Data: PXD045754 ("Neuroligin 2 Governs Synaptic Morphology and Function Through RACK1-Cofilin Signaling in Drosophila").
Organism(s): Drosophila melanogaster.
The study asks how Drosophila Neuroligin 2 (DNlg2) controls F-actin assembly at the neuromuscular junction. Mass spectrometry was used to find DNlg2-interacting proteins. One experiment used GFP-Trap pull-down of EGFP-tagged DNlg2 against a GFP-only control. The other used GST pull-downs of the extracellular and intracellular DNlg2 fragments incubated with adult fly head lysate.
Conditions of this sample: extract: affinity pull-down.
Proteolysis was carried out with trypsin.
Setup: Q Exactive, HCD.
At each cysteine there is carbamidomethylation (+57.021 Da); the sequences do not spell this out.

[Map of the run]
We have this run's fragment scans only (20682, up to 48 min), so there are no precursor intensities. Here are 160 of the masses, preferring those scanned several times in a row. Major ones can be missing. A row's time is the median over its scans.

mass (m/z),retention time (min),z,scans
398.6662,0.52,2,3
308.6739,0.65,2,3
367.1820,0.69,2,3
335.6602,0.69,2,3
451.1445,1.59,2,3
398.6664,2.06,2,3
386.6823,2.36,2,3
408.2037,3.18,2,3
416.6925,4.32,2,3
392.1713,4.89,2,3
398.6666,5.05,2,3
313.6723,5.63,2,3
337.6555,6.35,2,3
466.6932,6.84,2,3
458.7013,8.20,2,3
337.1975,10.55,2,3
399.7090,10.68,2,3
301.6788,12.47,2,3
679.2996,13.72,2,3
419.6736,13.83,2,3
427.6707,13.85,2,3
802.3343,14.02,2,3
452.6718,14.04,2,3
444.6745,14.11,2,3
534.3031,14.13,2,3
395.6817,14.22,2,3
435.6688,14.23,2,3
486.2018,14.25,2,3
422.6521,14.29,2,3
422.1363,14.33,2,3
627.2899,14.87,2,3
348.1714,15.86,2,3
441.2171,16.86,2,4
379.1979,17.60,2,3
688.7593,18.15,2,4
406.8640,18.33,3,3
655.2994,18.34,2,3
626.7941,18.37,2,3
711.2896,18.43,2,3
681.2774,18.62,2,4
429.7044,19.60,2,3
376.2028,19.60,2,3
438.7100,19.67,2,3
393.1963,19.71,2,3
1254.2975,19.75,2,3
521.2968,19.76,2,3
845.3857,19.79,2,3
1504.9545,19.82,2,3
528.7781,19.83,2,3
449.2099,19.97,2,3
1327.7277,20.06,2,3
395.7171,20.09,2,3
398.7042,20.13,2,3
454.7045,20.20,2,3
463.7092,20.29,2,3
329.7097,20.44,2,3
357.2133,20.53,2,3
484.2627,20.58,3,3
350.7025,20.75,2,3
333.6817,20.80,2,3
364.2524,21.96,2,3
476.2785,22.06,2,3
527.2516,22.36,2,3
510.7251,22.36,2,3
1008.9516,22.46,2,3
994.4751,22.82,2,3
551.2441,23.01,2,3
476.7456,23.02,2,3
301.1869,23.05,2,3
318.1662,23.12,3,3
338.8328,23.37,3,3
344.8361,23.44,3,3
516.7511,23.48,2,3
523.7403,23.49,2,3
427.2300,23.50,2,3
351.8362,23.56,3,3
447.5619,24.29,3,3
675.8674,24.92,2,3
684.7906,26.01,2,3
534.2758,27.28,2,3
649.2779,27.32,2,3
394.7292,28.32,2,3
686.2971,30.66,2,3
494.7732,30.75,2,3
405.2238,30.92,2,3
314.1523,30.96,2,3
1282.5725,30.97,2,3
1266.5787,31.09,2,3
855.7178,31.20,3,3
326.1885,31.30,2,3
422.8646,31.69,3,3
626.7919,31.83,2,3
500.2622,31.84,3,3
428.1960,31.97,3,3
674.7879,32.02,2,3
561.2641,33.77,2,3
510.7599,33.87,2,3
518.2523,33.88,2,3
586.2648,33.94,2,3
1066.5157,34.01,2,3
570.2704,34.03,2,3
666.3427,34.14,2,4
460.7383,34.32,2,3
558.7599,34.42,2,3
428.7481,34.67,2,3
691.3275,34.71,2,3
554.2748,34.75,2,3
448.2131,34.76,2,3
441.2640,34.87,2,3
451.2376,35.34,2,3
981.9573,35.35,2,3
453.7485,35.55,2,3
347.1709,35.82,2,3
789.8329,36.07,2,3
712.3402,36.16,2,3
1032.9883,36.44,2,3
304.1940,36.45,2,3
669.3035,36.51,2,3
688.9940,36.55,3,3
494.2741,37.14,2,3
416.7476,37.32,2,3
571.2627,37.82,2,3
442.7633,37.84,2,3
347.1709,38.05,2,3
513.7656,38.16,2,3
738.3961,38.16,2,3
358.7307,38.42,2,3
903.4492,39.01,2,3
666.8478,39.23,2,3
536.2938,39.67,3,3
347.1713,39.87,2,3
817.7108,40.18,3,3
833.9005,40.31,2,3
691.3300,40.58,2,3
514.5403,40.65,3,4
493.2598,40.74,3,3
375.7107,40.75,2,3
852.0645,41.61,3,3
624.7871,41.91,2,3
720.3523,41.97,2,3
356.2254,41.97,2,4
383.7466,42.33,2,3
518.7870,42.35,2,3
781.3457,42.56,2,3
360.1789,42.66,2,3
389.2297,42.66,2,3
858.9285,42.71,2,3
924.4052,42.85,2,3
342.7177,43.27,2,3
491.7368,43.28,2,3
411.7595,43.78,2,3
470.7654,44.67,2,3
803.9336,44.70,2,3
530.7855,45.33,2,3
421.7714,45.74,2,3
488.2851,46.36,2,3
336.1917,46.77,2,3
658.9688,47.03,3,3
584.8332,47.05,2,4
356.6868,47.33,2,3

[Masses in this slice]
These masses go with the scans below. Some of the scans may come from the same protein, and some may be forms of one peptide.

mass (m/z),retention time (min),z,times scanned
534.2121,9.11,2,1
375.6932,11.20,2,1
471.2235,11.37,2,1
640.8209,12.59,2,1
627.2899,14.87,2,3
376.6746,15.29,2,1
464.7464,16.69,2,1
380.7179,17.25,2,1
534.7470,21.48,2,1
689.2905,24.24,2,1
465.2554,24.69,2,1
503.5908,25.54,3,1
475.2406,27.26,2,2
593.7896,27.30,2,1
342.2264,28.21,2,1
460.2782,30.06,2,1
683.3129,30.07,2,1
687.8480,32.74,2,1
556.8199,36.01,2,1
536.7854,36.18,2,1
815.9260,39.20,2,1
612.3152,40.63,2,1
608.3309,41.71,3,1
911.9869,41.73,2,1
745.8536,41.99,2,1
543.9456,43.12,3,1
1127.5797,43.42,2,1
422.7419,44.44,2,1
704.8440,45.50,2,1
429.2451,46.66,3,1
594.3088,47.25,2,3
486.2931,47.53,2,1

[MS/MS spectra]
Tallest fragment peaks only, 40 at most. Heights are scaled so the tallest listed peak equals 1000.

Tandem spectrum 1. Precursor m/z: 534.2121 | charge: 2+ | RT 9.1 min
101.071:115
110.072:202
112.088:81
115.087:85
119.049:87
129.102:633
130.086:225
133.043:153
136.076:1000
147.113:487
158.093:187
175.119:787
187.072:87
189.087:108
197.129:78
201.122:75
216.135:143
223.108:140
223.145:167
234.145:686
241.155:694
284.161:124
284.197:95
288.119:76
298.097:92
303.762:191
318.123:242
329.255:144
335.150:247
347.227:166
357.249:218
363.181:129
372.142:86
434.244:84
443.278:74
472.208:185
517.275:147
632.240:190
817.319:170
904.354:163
Ion assignments: 136.08 imm. Y; 175.12 y1; 335.15 y2; 318.12 y2-17; 110.07 imm. H; 632.24 y4; 158.09 y1-17; 472.21 y3; 817.32 y6; 904.35 y7; 133.04 imm. C(cam); 223.11 a2; 101.07 imm. Q; 372.14 y5-17^2; 112.09 imm. R-17
Assignment: YSGQCHCR
Conf.: firm, 99%
Lower-ranked matches: -

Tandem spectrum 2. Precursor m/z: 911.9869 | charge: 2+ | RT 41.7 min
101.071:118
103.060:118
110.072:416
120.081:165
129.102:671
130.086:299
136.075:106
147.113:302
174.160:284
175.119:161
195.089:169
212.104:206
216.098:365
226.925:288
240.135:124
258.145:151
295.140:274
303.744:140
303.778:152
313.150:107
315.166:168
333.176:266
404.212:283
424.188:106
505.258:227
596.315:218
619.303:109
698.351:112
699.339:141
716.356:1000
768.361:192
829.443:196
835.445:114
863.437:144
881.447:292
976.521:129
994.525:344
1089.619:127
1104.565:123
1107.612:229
Ion assignments: 716.36 y7; 129.10 y1-18; 110.07 imm. H; 216.10 int(NT); 994.53 b11; 147.11 y1; 130.09 y1-17; 881.45 b10; 404.21 y4; 295.14 int(PNT-18); 333.18 y3; 1107.61 b12; 505.26 y5; 212.10 int(PN); 829.44 y8; 768.36 b9; 195.09 int(GH); 315.17 y3-18; 258.15 b3; 863.44 b10-18; 976.52 b11-18; 240.14 b3-18; 698.35 y7-18; 619.30 y6; 313.15 int(PNT)
Assignment: ISGTAGHGSLLLPNTAGEK
Conf.: firm, 99%
Lower-ranked matches: -

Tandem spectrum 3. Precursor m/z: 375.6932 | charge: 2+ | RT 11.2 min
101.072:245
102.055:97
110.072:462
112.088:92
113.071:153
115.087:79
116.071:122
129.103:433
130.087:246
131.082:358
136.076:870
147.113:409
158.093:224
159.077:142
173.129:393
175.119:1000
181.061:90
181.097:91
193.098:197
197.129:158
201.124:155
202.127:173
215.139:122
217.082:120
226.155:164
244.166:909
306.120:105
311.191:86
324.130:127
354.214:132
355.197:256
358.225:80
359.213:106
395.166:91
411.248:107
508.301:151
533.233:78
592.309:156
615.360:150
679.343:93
Ion assignments: 244.17 y2; 136.08 imm. Y; 129.10 y1-18; 147.11 y1; 131.08 a2; 355.20 y3-17; 130.09 y1-17; 101.07 imm. Q; 226.16 y2-18; 592.31 y5; 159.08 b2; 354.21 y3-18; 679.34 y6
Assignment: ASGYQPK
Conf.: firm, 98%
Lower-ranked matches: -

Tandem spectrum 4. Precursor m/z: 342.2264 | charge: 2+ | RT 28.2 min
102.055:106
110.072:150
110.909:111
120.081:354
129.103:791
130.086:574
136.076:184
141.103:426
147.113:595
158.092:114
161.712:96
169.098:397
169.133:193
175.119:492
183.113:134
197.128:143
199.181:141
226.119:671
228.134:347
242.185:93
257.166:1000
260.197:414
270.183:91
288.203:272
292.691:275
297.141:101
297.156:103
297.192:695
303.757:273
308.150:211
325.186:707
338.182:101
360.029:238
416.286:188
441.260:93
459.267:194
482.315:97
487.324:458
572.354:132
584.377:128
Ion assignments: 129.10 y1-18; 325.19 b4; 297.19 a4; 226.12 int(PAG); 147.11 y1; 130.09 y1-17; 487.32 y5; 260.20 y2; 228.13 int(AGV); 292.69 y6^2; 169.13 a2; 416.29 y4; 197.13 b2; 584.38 y6; 242.19 y2-18; 270.18 int(GVL)
Assignment: VPAGVLK
Conf.: firm, 99%
Lower-ranked matches: -

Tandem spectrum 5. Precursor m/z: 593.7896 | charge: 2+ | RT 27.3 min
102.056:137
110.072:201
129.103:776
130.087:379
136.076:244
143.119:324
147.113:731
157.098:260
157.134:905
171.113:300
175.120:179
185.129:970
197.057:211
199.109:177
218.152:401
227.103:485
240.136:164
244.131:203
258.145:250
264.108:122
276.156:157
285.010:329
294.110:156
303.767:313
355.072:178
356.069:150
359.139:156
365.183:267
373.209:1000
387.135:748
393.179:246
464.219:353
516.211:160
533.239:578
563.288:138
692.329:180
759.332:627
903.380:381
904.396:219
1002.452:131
Ion assignments: 373.21 y3; 185.13 b2; 157.13 a2; 129.10 y1-18; 387.14 int(PEC); 147.11 y1; 759.33 y6; 533.24 y4; 227.10 int(PE); 903.38 y8; 130.09 y1-17; 143.12 int(AV-28); 171.11 int(AV); 157.10 int(VG); 258.15 y2-18; 244.13 int(VGS); 199.11 int(PE-28); 516.21 y4-17; 276.16 y2; 102.06 imm. E; 1002.45 y9
Assignment: LAVGSPECPEK
Conf.: firm, 99%
Lower-ranked matches: -

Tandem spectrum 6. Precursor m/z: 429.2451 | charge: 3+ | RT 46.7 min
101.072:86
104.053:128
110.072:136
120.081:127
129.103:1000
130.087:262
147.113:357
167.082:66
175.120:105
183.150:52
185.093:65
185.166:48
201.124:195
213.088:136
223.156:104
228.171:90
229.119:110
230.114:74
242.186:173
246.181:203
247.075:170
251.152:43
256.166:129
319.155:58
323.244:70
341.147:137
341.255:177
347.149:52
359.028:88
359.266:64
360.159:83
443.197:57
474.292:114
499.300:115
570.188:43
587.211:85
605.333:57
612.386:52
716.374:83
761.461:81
Ion assignments: 129.10 y1-18; 147.11 y1; 130.09 y1-17; 246.18 y2; 341.26 b3; 242.19 b2; 341.15 int(PDQ); 104.05 imm. M; 474.29 y4; 228.17 y2-18; 101.07 imm. Q; 587.21 int(PDQMD); 360.16 int(MDI); 323.24 b3-18; 359.27 y3; 605.33 y5
Assignment: LKVPDQMDIVK
Conf.: firm, 99%
Lower-ranked matches: -

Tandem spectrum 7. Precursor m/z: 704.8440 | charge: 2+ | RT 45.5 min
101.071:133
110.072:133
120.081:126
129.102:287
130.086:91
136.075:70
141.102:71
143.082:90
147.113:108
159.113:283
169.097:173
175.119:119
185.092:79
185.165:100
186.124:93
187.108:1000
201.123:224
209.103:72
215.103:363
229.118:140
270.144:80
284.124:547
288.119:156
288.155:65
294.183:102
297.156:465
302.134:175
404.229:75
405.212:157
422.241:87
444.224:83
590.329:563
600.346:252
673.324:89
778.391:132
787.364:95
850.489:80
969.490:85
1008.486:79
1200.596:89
Ion assignments: 187.11 a2; 590.33 y5; 284.12 b3-18; 297.16 int(PAQ); 215.10 b2; 129.10 y1-18; 201.12 int(VT); 302.13 b3; 169.10 int(PA); 405.21 y3-17; 288.12 int(TEG); 101.07 imm. Q; 778.39 y7; 120.08 imm. F; 147.11 y1; 294.18 y2; 130.09 y1-17; 422.24 y3; 444.22 int(PAQF); 270.14 int(SVT-18); 1008.49 y9; 404.23 y3-18; 141.10 int(PA-28); 288.16 int(SVT)
Assignment: DVSVTEGMPAQFK
Conf.: firm, 99%
Lower-ranked matches: -

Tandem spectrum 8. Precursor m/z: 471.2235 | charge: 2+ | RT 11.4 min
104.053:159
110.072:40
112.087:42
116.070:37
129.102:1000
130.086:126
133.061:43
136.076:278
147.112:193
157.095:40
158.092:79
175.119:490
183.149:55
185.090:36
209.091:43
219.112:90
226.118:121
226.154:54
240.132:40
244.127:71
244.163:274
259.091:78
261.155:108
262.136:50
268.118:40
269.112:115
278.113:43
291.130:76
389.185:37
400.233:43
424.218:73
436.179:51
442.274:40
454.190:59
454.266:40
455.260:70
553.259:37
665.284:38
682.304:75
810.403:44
Ion assignments: 129.10 y1-18; 136.08 imm. Y; 147.11 y1; 104.05 imm. M; 130.09 y1-17; 261.16 y2; 682.30 y5; 424.22 y3; 244.13 y2-17; 810.40 y6; 553.26 y4; 389.19 b3
Assignment: MKEEYNK
Conf.: firm, 99%
Lower-ranked matches: -

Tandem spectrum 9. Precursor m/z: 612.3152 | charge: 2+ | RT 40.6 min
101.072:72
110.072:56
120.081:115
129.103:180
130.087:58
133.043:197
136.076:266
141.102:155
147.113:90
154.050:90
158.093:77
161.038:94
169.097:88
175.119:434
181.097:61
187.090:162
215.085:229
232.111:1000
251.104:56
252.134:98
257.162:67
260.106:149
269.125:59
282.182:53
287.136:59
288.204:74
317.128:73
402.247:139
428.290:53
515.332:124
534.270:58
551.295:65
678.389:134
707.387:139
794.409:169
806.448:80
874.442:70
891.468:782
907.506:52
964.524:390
Ion assignments: 232.11 a2; 175.12 y1; 964.52 y9; 136.08 imm. Y; 133.04 a1; 260.11 b2; 402.25 y4; 678.39 y6; 515.33 y5; 806.45 y7; 158.09 y1-17; 317.13 b3; 101.07 imm. Q; 257.16 y2-17; 287.14 int(GTQ); 269.13 int(GTQ-18); 907.51 y8
Assignment: CVGTQYLGAVR
Conf.: firm, 99%
Lower-ranked matches: -

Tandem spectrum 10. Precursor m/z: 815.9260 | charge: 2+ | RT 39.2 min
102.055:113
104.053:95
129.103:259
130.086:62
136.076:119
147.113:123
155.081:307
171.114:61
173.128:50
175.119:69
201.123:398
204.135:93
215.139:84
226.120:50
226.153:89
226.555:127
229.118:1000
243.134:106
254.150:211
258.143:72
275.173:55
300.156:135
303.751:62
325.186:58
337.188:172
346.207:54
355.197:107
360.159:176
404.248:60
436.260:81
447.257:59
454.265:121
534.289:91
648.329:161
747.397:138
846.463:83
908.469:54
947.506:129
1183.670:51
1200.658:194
Ion assignments: 229.12 b2; 201.12 a2; 155.08 int(PG); 129.10 y1-18; 254.15 int(PGV); 1200.66 y12; 360.16 b3; 648.33 y6; 747.40 y7; 947.51 y9; 147.11 y1; 454.27 int(PGVTV); 102.06 imm. E; 355.20 int(PGVT); 104.05 imm. M; 534.29 y5; 846.46 y8; 258.14 y2-17; 130.09 y1-17; 447.26 y4; 325.19 int(APGV); 275.17 y2; 346.21 y3; 226.12 int(APG)
Assignment: VEMAPGVTVVNSTAQK
Conf.: firm, 99%
Lower-ranked matches: -

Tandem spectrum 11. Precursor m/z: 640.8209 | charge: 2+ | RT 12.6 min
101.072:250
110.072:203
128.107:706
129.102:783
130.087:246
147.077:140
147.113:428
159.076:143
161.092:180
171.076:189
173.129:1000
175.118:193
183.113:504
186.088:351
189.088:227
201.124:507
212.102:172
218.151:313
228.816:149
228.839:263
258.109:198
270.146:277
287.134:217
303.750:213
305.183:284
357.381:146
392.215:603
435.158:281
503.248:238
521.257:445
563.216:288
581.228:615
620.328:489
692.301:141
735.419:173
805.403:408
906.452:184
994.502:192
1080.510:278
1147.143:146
Ion assignments: 173.13 a2; 129.10 y1-18; 392.22 y4; 201.12 b2; 183.11 b2-18; 620.33 y6; 521.26 y5; 147.11 y1; 805.40 y8; 186.09 int(GQ); 218.15 y2; 305.18 y3; 1080.51 y11; 270.15 b3-18; 101.07 imm. Q; 130.09 y1-17; 503.25 y5-18; 189.09 int(TS); 287.13 int(TGQ); 171.08 int(TS-18); 906.45 y9; 161.09 int(TS-28); 159.08 int(TG)
Assignment: VTSSTGQVESSAK
Conf.: firm, 99%
Lower-ranked matches: -

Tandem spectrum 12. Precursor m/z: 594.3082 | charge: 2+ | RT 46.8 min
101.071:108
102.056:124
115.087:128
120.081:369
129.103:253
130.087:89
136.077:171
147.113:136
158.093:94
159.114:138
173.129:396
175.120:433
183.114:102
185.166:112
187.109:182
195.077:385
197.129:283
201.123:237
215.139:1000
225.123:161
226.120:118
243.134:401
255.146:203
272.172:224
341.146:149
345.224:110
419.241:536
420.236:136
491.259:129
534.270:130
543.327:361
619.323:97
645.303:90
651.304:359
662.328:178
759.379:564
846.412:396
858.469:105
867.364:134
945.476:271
Ion assignments: 215.14 a2; 759.38 y6; 419.24 y3; 175.12 y1; 243.13 b2; 846.41 y7; 120.08 imm. F; 945.48 y8; 272.17 y2; 255.15 y2-17; 187.11 int(VS); 662.33 y5; 225.12 b2-18; 341.15 int(PQD); 159.11 int(VS-28); 534.27 y4; 102.06 a1; 226.12 int(PQ); 101.07 imm. Q; 158.09 y1-17; 645.30 y5-17
Assignment: ELVSPQDFPR
Conf.: firm, 99%
Lower-ranked matches: -

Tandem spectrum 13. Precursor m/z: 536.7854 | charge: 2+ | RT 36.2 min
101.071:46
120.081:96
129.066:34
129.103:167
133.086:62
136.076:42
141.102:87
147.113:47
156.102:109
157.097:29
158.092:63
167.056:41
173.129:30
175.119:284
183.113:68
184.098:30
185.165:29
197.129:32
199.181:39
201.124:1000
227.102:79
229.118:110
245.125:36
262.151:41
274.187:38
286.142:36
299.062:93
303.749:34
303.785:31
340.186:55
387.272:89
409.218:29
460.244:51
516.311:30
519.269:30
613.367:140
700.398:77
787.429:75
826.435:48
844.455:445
Ion assignments: 201.12 a2; 844.46 y8; 175.12 y1; 613.37 y5; 229.12 b2; 387.27 y3; 227.10 int(PE); 700.40 y6; 787.43 y7; 158.09 y1-17; 340.19 int(PEL); 826.44 y8-18; 274.19 y2; 286.14 b3; 516.31 y4
Assignment: DIGSSPELVR
Conf.: firm, 99%
Lower-ranked matches: -

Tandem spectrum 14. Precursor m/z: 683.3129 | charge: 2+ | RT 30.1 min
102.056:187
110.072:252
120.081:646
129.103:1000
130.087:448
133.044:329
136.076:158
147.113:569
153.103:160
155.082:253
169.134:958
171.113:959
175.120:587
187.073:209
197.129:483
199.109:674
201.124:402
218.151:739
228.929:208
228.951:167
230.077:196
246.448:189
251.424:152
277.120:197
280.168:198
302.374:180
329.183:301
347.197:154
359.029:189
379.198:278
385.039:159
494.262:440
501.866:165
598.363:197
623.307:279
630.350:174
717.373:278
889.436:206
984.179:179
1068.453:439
Ion assignments: 129.10 y1-18; 171.11 a2; 169.13 int(PV-28); 218.15 y2; 199.11 b2; 120.08 imm. F; 147.11 y1; 197.13 int(PV); 130.09 y1-17; 494.26 y4; 1068.45 y9; 201.12 y2-17; 329.18 y3-18; 623.31 y5; 280.17 b3-18; 277.12 int(EF); 230.08 int(ND); 102.06 imm. E; 347.20 y3
Assignment: TPVTNDDEFEAK
Conf.: firm, 99%
Lower-ranked matches: -

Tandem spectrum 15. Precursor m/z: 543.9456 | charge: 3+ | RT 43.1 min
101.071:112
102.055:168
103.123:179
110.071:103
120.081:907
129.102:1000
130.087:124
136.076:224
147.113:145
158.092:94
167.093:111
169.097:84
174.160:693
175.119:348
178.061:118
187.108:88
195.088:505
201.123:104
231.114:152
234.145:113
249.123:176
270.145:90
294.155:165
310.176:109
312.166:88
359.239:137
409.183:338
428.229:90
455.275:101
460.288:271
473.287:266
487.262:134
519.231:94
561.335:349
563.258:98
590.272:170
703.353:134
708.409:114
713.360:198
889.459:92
Ion assignments: 120.08 imm. F; 175.12 y1; 713.36 y7; 102.06 imm. E; 487.26 y5; 101.07 a1; 158.09 y1-17; 312.17 y3-17
Assignment: QFTEAVLQPEGTPGR
Conf.: tentative, 60%
Lower-ranked matches: another sequence or form - tentative, 40%
Likely also present: GHVDPGEDDFTTALR, 3+, precursor 543.92. Ions: 195.09 b2; 294.16 b3; 359.24 y3; 409.18 b4; 460.29 y4; 561.34 y5; 563.26 b6; 708.41 y6

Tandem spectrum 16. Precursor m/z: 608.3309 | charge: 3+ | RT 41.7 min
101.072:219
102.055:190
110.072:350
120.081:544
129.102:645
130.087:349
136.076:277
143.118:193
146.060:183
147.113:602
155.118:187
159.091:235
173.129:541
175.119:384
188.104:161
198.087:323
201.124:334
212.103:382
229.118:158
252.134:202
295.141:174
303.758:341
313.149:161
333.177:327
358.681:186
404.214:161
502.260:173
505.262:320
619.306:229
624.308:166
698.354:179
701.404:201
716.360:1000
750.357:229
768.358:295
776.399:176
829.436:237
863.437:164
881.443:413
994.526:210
The same neutral mass as scan 2, in a different charge state and at about the same time. Shared peaks include scan 2's b11, y1, y3, y4, y5, y6, y7 and y8.
Ion assignments: 716.36 y7; 129.10 y1-18; 147.11 y1; 173.13 a2; 881.44 b10; 212.10 int(PN); 110.07 imm. H; 130.09 y1-17; 201.12 b2; 333.18 y3; 505.26 y5; 768.36 b9; 829.44 y8; 619.31 y6; 750.36 b9-18; 994.53 b11; 102.06 imm. E; 358.68 y7^2; 698.35 y7-18; 295.14 int(PNT-18); 624.31 b7; 863.44 b10-18; 313.15 int(PNT); 404.21 y4
Assignment: ISGTAGHGSLLLPNTAGEK
Conf.: good, 90%
Lower-ranked matches: -

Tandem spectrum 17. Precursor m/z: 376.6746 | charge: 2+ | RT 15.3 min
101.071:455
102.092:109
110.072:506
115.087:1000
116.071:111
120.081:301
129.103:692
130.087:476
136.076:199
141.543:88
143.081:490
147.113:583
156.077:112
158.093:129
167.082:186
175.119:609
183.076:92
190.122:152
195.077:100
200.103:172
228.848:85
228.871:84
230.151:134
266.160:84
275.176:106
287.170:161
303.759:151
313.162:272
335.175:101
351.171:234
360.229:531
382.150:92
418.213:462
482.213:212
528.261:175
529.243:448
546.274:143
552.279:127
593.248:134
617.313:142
Ion assignments: 115.09 a2; 129.10 y1-18; 147.11 y1; 143.08 b2; 130.09 y1-17; 418.21 y4-64; 101.07 imm. Q; 351.17 y3; 482.21 y4; 287.17 y3-64; 546.27 y5-64; 593.25 y5-17; 230.15 y2-64
Assignment: AAQMGM[Oxidation]K
Conf.: tentative, 55%
Lower-ranked matches: AAQM[Oxidation]GMK - tentative, 45%
The fragments leave the site open.

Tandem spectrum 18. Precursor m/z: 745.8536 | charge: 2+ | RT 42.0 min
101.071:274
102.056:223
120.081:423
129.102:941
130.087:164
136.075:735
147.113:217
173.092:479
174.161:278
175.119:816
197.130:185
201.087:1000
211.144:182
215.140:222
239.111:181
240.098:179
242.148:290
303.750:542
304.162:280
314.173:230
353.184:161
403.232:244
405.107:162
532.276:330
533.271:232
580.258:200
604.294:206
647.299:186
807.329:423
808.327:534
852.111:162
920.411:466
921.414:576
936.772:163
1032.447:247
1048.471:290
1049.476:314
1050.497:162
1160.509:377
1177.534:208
Ion assignments: 201.09 b2; 175.12 y1; 921.41 y7 13C; 808.33 y6 13C; 173.09 a2; 920.41 y7; 807.33 y6; 532.28 y4; 1049.48 y8 13C; 1048.47 y8; 304.16 y2; 101.07 imm. Q; 403.23 y3; 314.17 b3; 102.06 imm. E; 580.26 y9-17^2; 647.30 y5; 405.11 int(CDE)
Assignment: AEIQQLCDEVER with an M+1 precursor
Conf.: firm, 98%
Lower-ranked matches: -

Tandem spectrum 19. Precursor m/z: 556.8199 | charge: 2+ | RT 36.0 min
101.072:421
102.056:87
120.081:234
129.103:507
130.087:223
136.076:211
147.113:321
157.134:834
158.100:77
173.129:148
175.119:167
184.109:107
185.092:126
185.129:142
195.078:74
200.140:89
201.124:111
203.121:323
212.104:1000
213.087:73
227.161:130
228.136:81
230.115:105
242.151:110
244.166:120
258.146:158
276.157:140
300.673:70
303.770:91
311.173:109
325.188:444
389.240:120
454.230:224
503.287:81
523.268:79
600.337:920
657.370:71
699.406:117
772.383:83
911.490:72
Ion assignments: 600.34 y5; 157.13 a2; 129.10 y1-18; 325.19 int(PNI); 101.07 imm. Q; 147.11 y1; 454.23 int(PNIE); 130.09 y1-17; 258.15 y2-18; 185.13 b2; 276.16 y2; 389.24 y3; 699.41 y6; 311.17 int(VPN); 102.06 imm. E; 503.29 y4; 911.49 y8-17; 300.67 y5^2
Assignment: ALQTVPNIEK
Conf.: firm, 99%
Lower-ranked matches: -

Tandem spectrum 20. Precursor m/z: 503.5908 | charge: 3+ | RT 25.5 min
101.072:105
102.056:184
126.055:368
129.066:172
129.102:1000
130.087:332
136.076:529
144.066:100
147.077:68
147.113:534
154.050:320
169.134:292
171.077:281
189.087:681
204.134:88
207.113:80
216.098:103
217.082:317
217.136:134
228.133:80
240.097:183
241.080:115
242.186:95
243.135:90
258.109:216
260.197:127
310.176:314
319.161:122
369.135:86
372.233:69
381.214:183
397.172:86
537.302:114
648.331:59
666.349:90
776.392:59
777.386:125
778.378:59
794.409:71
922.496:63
Ion assignments: 129.10 y1-18; 189.09 a2; 147.11 y1; 136.08 imm. Y; 130.09 y1-17; 217.08 b2; 310.18 y2; 258.11 int(EQ); 102.06 imm. E; 381.21 y3; 240.10 int(EQ-18); 777.39 y7-17; 537.30 y5; 101.07 imm. Q; 242.19 int(LK); 666.35 y6; 228.13 int(GVA); 794.41 y7; 147.08 y2-17^2; 922.50 y8; 776.39 y7-18; 648.33 y6-18
Assignment: SEEQLKQEGVAYK
Conf.: firm, 99%
Lower-ranked matches: -

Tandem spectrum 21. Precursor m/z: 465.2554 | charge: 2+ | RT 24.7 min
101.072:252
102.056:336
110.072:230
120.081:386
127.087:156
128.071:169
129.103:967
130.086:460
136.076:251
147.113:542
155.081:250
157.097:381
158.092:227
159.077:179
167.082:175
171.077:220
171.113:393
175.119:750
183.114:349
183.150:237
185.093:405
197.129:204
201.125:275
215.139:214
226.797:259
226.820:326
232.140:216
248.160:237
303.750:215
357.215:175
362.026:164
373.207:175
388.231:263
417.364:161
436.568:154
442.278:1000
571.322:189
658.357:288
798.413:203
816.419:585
Ion assignments: 442.28 y4; 175.12 y1; 816.42 y8; 171.11 b2; 102.06 imm. E; 658.36 y6; 158.09 y1-17; 232.14 y2; 798.41 y8-18; 571.32 y5
Assignment: IGTSEPIGR
Conf.: firm, 99%
Lower-ranked matches: -

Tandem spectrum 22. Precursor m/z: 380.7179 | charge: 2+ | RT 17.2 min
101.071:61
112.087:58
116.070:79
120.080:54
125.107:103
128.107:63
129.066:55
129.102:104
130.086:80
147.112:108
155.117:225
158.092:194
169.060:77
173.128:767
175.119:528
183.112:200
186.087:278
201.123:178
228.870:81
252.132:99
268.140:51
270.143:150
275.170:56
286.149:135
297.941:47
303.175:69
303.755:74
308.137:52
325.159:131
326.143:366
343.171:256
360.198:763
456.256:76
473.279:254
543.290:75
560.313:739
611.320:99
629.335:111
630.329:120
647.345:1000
Ion assignments: 647.35 y6; 173.13 a2; 360.20 y3; 560.31 y5; 175.12 y1; 186.09 int(GQ); 343.17 y3-17; 473.28 y4; 183.11 b2-18; 158.09 y1-17; 201.12 b2; 270.14 b3-18; 286.15 y2-17; 629.34 y6-18; 456.26 y4-17; 543.29 y5-17; 303.18 y2; 101.07 imm. Q; 112.09 imm. R-17
Assignment: LSSIGQR
Conf.: firm, 99%
Lower-ranked matches: -

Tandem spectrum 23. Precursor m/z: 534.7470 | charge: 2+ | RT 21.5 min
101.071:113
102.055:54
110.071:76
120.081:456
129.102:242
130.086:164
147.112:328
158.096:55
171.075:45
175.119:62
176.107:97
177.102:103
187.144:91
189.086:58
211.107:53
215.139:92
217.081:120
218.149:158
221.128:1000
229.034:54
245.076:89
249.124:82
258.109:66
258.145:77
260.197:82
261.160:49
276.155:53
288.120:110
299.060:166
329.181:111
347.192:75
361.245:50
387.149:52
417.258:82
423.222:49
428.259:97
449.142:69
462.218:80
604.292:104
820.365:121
Ion assignments: 221.13 a2; 120.08 imm. F; 147.11 y1; 129.10 y1-18; 130.09 y1-17; 218.15 y2; 820.37 y8; 217.08 int(SE); 329.18 y3-18; 288.12 int(SEA); 604.29 y6; 245.08 int(DE); 249.12 b2; 462.22 y4; 347.19 y3; 258.11 int(AAD); 189.09 int(SE-28); 102.06 imm. E; 387.15 int(EAAD)
Assignment: TFSEAADEAK
Conf.: firm, 99%
Lower-ranked matches: -

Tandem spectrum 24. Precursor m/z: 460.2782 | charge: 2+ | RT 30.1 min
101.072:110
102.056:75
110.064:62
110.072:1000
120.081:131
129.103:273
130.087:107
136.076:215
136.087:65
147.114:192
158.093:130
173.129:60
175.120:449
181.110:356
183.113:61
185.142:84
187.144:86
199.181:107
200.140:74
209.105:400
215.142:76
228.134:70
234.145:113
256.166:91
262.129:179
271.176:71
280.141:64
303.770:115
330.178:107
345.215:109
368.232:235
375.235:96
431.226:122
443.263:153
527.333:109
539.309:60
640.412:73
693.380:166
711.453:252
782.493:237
Ion assignments: 110.07 imm. H; 175.12 y1; 209.11 b2; 181.11 a2; 711.45 y7; 782.49 y8; 368.23 y3-17; 262.13 b3-18; 158.09 y1-17; 527.33 y5; 256.17 int(AAI); 640.41 y6; 271.18 y2-17; 280.14 b3
Assignment: HAAIAAPLR
Conf.: firm, 99%
Lower-ranked matches: -

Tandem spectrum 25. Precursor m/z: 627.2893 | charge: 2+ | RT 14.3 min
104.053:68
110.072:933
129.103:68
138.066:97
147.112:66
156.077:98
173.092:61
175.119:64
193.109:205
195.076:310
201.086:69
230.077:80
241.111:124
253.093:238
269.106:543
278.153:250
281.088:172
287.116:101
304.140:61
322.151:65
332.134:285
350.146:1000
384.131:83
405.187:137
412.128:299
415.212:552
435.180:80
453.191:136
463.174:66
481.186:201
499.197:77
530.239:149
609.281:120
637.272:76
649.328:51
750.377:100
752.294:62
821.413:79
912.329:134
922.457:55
Ion assignments: 750.38 y7; 821.41 y8; 201.09 b2; 104.05 imm. M; 175.12 y1; 173.09 a2; 922.46 y9; 649.33 y6
Assignment: EAMTATGNTTTR
Conf.: good, 90%
Lower-ranked matches: -

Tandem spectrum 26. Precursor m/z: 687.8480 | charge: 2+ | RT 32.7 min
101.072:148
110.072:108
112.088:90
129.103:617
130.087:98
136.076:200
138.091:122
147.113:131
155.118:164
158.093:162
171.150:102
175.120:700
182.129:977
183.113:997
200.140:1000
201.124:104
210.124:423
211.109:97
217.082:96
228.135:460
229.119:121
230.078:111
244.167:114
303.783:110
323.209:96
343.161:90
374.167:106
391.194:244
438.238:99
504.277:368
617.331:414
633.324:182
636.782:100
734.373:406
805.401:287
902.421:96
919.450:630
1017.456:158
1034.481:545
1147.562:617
Ion assignments: 200.14 a2; 183.11 int(IS-18); 175.12 y1; 919.45 y8; 1147.56 y10; 1034.48 y9; 228.14 b2; 210.12 b2-18; 734.37 y6; 504.28 y4; 805.40 y7; 391.19 y3; 633.32 y5; 158.09 y1-17; 1017.46 y9-17; 101.07 a1; 229.12 int(ID); 230.08 int(DN); 374.17 y3-17; 201.12 int(IS); 438.24 b4-18; 211.11 b2-17; 902.42 y8-17; 217.08 int(SE); 323.21 b3-18; 112.09 imm. R-17; 343.16 int(IDN)
Assignment: QVIDNATEISER
Conf.: firm, 99%
Lower-ranked matches: -

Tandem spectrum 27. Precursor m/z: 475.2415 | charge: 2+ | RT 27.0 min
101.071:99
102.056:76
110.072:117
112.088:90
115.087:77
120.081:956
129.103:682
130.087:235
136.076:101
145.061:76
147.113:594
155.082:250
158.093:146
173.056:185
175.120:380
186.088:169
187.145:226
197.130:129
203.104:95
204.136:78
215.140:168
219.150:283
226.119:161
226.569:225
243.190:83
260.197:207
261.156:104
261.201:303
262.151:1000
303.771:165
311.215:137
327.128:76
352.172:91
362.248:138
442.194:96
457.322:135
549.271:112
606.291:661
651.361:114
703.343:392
Ion assignments: 262.15 y2; 120.08 imm. F; 606.29 y6; 703.34 y7; 175.12 y1; 219.15 a2; 155.08 int(PG); 226.12 int(PGA); 158.09 y1-17; 549.27 y5; 442.19 int(PGATD); 352.17 y7^2; 112.09 imm. R-17
Assignment: VFPGATDSR
Conf.: good, 85%
Lower-ranked matches: another sequence or form - speculative, 15%

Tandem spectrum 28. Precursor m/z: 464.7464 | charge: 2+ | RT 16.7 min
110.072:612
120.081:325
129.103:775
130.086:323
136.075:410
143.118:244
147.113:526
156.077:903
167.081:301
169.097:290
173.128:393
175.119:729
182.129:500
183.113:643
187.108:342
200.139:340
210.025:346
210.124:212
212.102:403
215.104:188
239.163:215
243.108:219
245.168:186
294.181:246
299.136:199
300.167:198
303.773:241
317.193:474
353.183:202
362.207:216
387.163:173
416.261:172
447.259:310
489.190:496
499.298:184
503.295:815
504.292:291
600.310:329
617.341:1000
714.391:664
Ion assignments: 617.34 y6; 503.30 y5; 175.12 y1; 714.39 y7; 317.19 y3; 187.11 a2; 600.31 y6-17; 299.14 int(PNS); 300.17 y3-17; 215.10 b2; 416.26 y4
Assignment: VDPNSVAAR
Conf.: firm, 99%
Lower-ranked matches: -

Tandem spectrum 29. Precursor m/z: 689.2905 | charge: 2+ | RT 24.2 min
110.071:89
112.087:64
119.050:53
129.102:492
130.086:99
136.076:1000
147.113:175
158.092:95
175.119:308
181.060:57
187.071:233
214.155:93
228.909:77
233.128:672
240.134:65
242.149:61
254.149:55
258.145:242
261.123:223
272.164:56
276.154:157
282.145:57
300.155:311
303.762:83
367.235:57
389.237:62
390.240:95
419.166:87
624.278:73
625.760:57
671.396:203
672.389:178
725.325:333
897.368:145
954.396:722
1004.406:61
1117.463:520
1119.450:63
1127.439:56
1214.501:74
Ion assignments: 136.08 imm. Y; 954.40 y9; 233.13 a2; 1117.46 y10; 725.33 y6; 175.12 y1; 261.12 b2; 897.37 y8; 158.09 y1-17; 419.17 y3-17; 1214.50 y11; 624.28 y5; 112.09 imm. R-17
Assignment: YPYGGDTSTTCR
Conf.: firm, 99%
Lower-ranked matches: -

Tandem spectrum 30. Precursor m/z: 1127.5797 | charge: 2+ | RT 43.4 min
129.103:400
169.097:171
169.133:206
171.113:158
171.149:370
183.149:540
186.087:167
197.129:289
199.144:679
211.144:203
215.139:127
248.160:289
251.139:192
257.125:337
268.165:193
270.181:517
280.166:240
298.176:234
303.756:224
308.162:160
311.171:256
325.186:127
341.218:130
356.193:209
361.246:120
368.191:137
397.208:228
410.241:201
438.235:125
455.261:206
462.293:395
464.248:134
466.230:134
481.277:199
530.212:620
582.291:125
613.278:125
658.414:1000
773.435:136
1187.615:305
Ion assignments: 658.41 y6; 199.14 b2; 530.21 int(PTESD); 183.15 int(PI-28); 270.18 b3; 129.10 y1-18; 462.29 y4; 171.15 a2; 257.13 int(AAN); 1187.62 y11; 197.13 int(PV); 248.16 y2; 280.17 int(PVT-18); 298.18 int(PVT); 397.21 int(PIGE); 356.19 int(VAAN); 169.13 int(PV-28); 455.26 b5; 211.14 int(PI); 268.17 int(PIG); 186.09 int(AN); 171.11 int(VA); 773.44 y7; 341.22 b4; 215.14 int(TI); 325.19 int(NPI); 438.24 b5-17; 613.28 int(PIGESE); 361.25 y3
Assignment: VVAANPIGESEPTESDPVTITK
Conf.: good, 90%
Lower-ranked matches: -

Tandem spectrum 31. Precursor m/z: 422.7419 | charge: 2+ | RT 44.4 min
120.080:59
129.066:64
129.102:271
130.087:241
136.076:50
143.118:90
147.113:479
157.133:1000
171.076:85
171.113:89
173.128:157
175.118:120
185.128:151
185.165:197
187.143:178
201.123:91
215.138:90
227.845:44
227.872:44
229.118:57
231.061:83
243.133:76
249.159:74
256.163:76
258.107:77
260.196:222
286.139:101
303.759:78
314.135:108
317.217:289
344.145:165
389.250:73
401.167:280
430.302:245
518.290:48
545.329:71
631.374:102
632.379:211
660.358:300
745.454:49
Ion assignments: 157.13 a2; 147.11 y1; 660.36 y6; 317.22 y3; 401.17 int(DDLG); 129.10 y1-18; 430.30 y4; 130.09 y1-17; 260.20 y2; 344.15 int(LDD); 185.13 b2; 286.14 int(DLG); 201.12 int(LD-28); 143.12 int(LG-28); 171.11 int(LG); 231.06 int(DD); 545.33 y5; 229.12 int(LD)
Assignment: ALDDLGLK
Conf.: firm, 99%
Lower-ranked matches: -

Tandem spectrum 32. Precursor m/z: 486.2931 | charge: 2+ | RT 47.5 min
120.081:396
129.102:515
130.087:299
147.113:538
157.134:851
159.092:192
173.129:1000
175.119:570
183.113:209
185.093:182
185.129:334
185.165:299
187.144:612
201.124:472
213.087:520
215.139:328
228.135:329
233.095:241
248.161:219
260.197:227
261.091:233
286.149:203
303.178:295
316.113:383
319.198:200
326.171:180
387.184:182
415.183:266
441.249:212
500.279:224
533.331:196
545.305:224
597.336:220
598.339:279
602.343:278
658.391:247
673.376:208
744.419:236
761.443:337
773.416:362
Ion assignments: 147.11 y1; 129.10 y1-18; 761.44 y7; 130.09 y1-17; 744.42 y7-17; 248.16 y2; 319.20 y3; 533.33 y5; 326.17 b3
Assignment: LPDITLATK
Conf.: firm, 99%
Lower-ranked matches: -

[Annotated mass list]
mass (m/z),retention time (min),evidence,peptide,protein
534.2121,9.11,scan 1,YSGQCHCR,LanB2
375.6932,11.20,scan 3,ASGYQPK,N-acyl-aliphatic-L-amino acid amidohydrolase (Q7JUX5)
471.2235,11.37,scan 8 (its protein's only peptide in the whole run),MKEEYNK,HmgZ (rests on one peptide)
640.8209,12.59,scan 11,VTSSTGQVESSAK,sls
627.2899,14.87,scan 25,EAMTATGNTTTR,"Uncharacterized protein, isoform G (A0A6H2EDG9)"
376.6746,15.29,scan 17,AAQMGM[Oxidation]K (site uncertain),Dld
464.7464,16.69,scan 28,VDPNSVAAR,PeriA
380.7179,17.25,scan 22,LSSIGQR,RpS19a
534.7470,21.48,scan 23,TFSEAADEAK,sls
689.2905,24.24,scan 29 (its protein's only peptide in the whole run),YPYGGDTSTTCR,MIP11882p (C9QP93) (rests on one peptide)
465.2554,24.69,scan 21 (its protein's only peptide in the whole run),IGTSEPIGR,Syt1 (rests on one peptide)
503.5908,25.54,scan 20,SEEQLKQEGVAYK,Dld
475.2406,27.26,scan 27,VFPGATDSR,N-acyl-aliphatic-L-amino acid amidohydrolase (Q7JUX5)
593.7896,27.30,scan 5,LAVGSPECPEK,PeriA
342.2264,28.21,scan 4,VPAGVLK,sls
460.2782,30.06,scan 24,HAAIAAPLR,Cnx99A
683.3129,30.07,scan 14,TPVTNDDEFEAK,LanB2
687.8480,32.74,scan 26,QVIDNATEISER,Vinc
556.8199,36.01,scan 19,ALQTVPNIEK,LanB2
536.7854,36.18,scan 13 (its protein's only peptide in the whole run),DIGSSPELVR,Elongation of very long chain fatty acids protein (Q8SXD1) (rests on one peptide)
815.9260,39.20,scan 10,VEMAPGVTVVNSTAQK,RpL9
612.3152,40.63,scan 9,CVGTQYLGAVR,N-acyl-aliphatic-L-amino acid amidohydrolase (Q7JUX5)
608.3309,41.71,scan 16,ISGTAGHGSLLLPNTAGEK,N-acyl-aliphatic-L-amino acid amidohydrolase (Q7JUX5)
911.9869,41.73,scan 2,ISGTAGHGSLLLPNTAGEK,N-acyl-aliphatic-L-amino acid amidohydrolase (Q7JUX5)
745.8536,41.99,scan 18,AEIQQLCDEVER with an M+1 precursor,Vinc
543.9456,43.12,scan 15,QFTEAVLQPEGTPGR (uncertain),"Vinc, if the peptide is right"
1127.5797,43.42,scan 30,VVAANPIGESEPTESDPVTITK,sls
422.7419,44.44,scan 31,ALDDLGLK,N-acyl-aliphatic-L-amino acid amidohydrolase (Q7JUX5)
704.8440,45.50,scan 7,DVSVTEGMPAQFK,sls
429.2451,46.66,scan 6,LKVPDQMDIVK,RpS19a
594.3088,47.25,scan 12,ELVSPQDFPR,"Uncharacterized protein, isoform G (A0A6H2EDG9)"
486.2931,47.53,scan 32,LPDITLATK,sls

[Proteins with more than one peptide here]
- Scans 1, 14 and 19: 3 peptides of Laminin subunit gamma-1 (LanB2, P15215). These scans cover residues 971-978, 1081-1092 and 1417-1426 of its 1639 residues.
- Scans 2, 3, 9, 16, 27 and 31: 5 peptides of N-acyl-aliphatic-L-amino acid amidohydrolase (CG6726, Q7JUX5). These scans cover residues 128-138, 142-148, 212-230, 342-349 and 354-362 of its 413 residues.
- Scans 4, 7, 11, 23, 30 and 32: 6 peptides of Titin (sls, Q9I7U4). These scans cover residues 4710-4722, 4777-4789, 16281-16290, 17192-17200, 17732-17753 and 18033-18039 of its 18141 residues.
- Scans 5 and 28: 2 peptides of LD20793p (PeriA, O17452). These scans cover residues 21-31 and 165-173 of its 230 residues.
- Scans 6 and 22: 2 peptides of Small ribosomal subunit protein eS19A (RpS19a, P39018). These scans cover residues 28-38 and 123-129 of its 156 residues.
- Scans 12 and 25: 2 peptides of Uncharacterized protein, isoform G (Dmel\CG12065, A0A6H2EDG9). These scans cover residues 187-196 and 453-464 of its 706 residues.
- Scans 17 and 20: 2 peptides of Dihydrolipoyl dehydrogenase (Dld, Q9VVL7). These scans cover residues 56-62 and 400-412 of its 504 residues.
- Scans 18 and 26: 2 peptides of Vinculin (Vinc, O46037). These scans cover residues 300-311 and 431-442 of its 961 residues. Scan 15 may belong here too.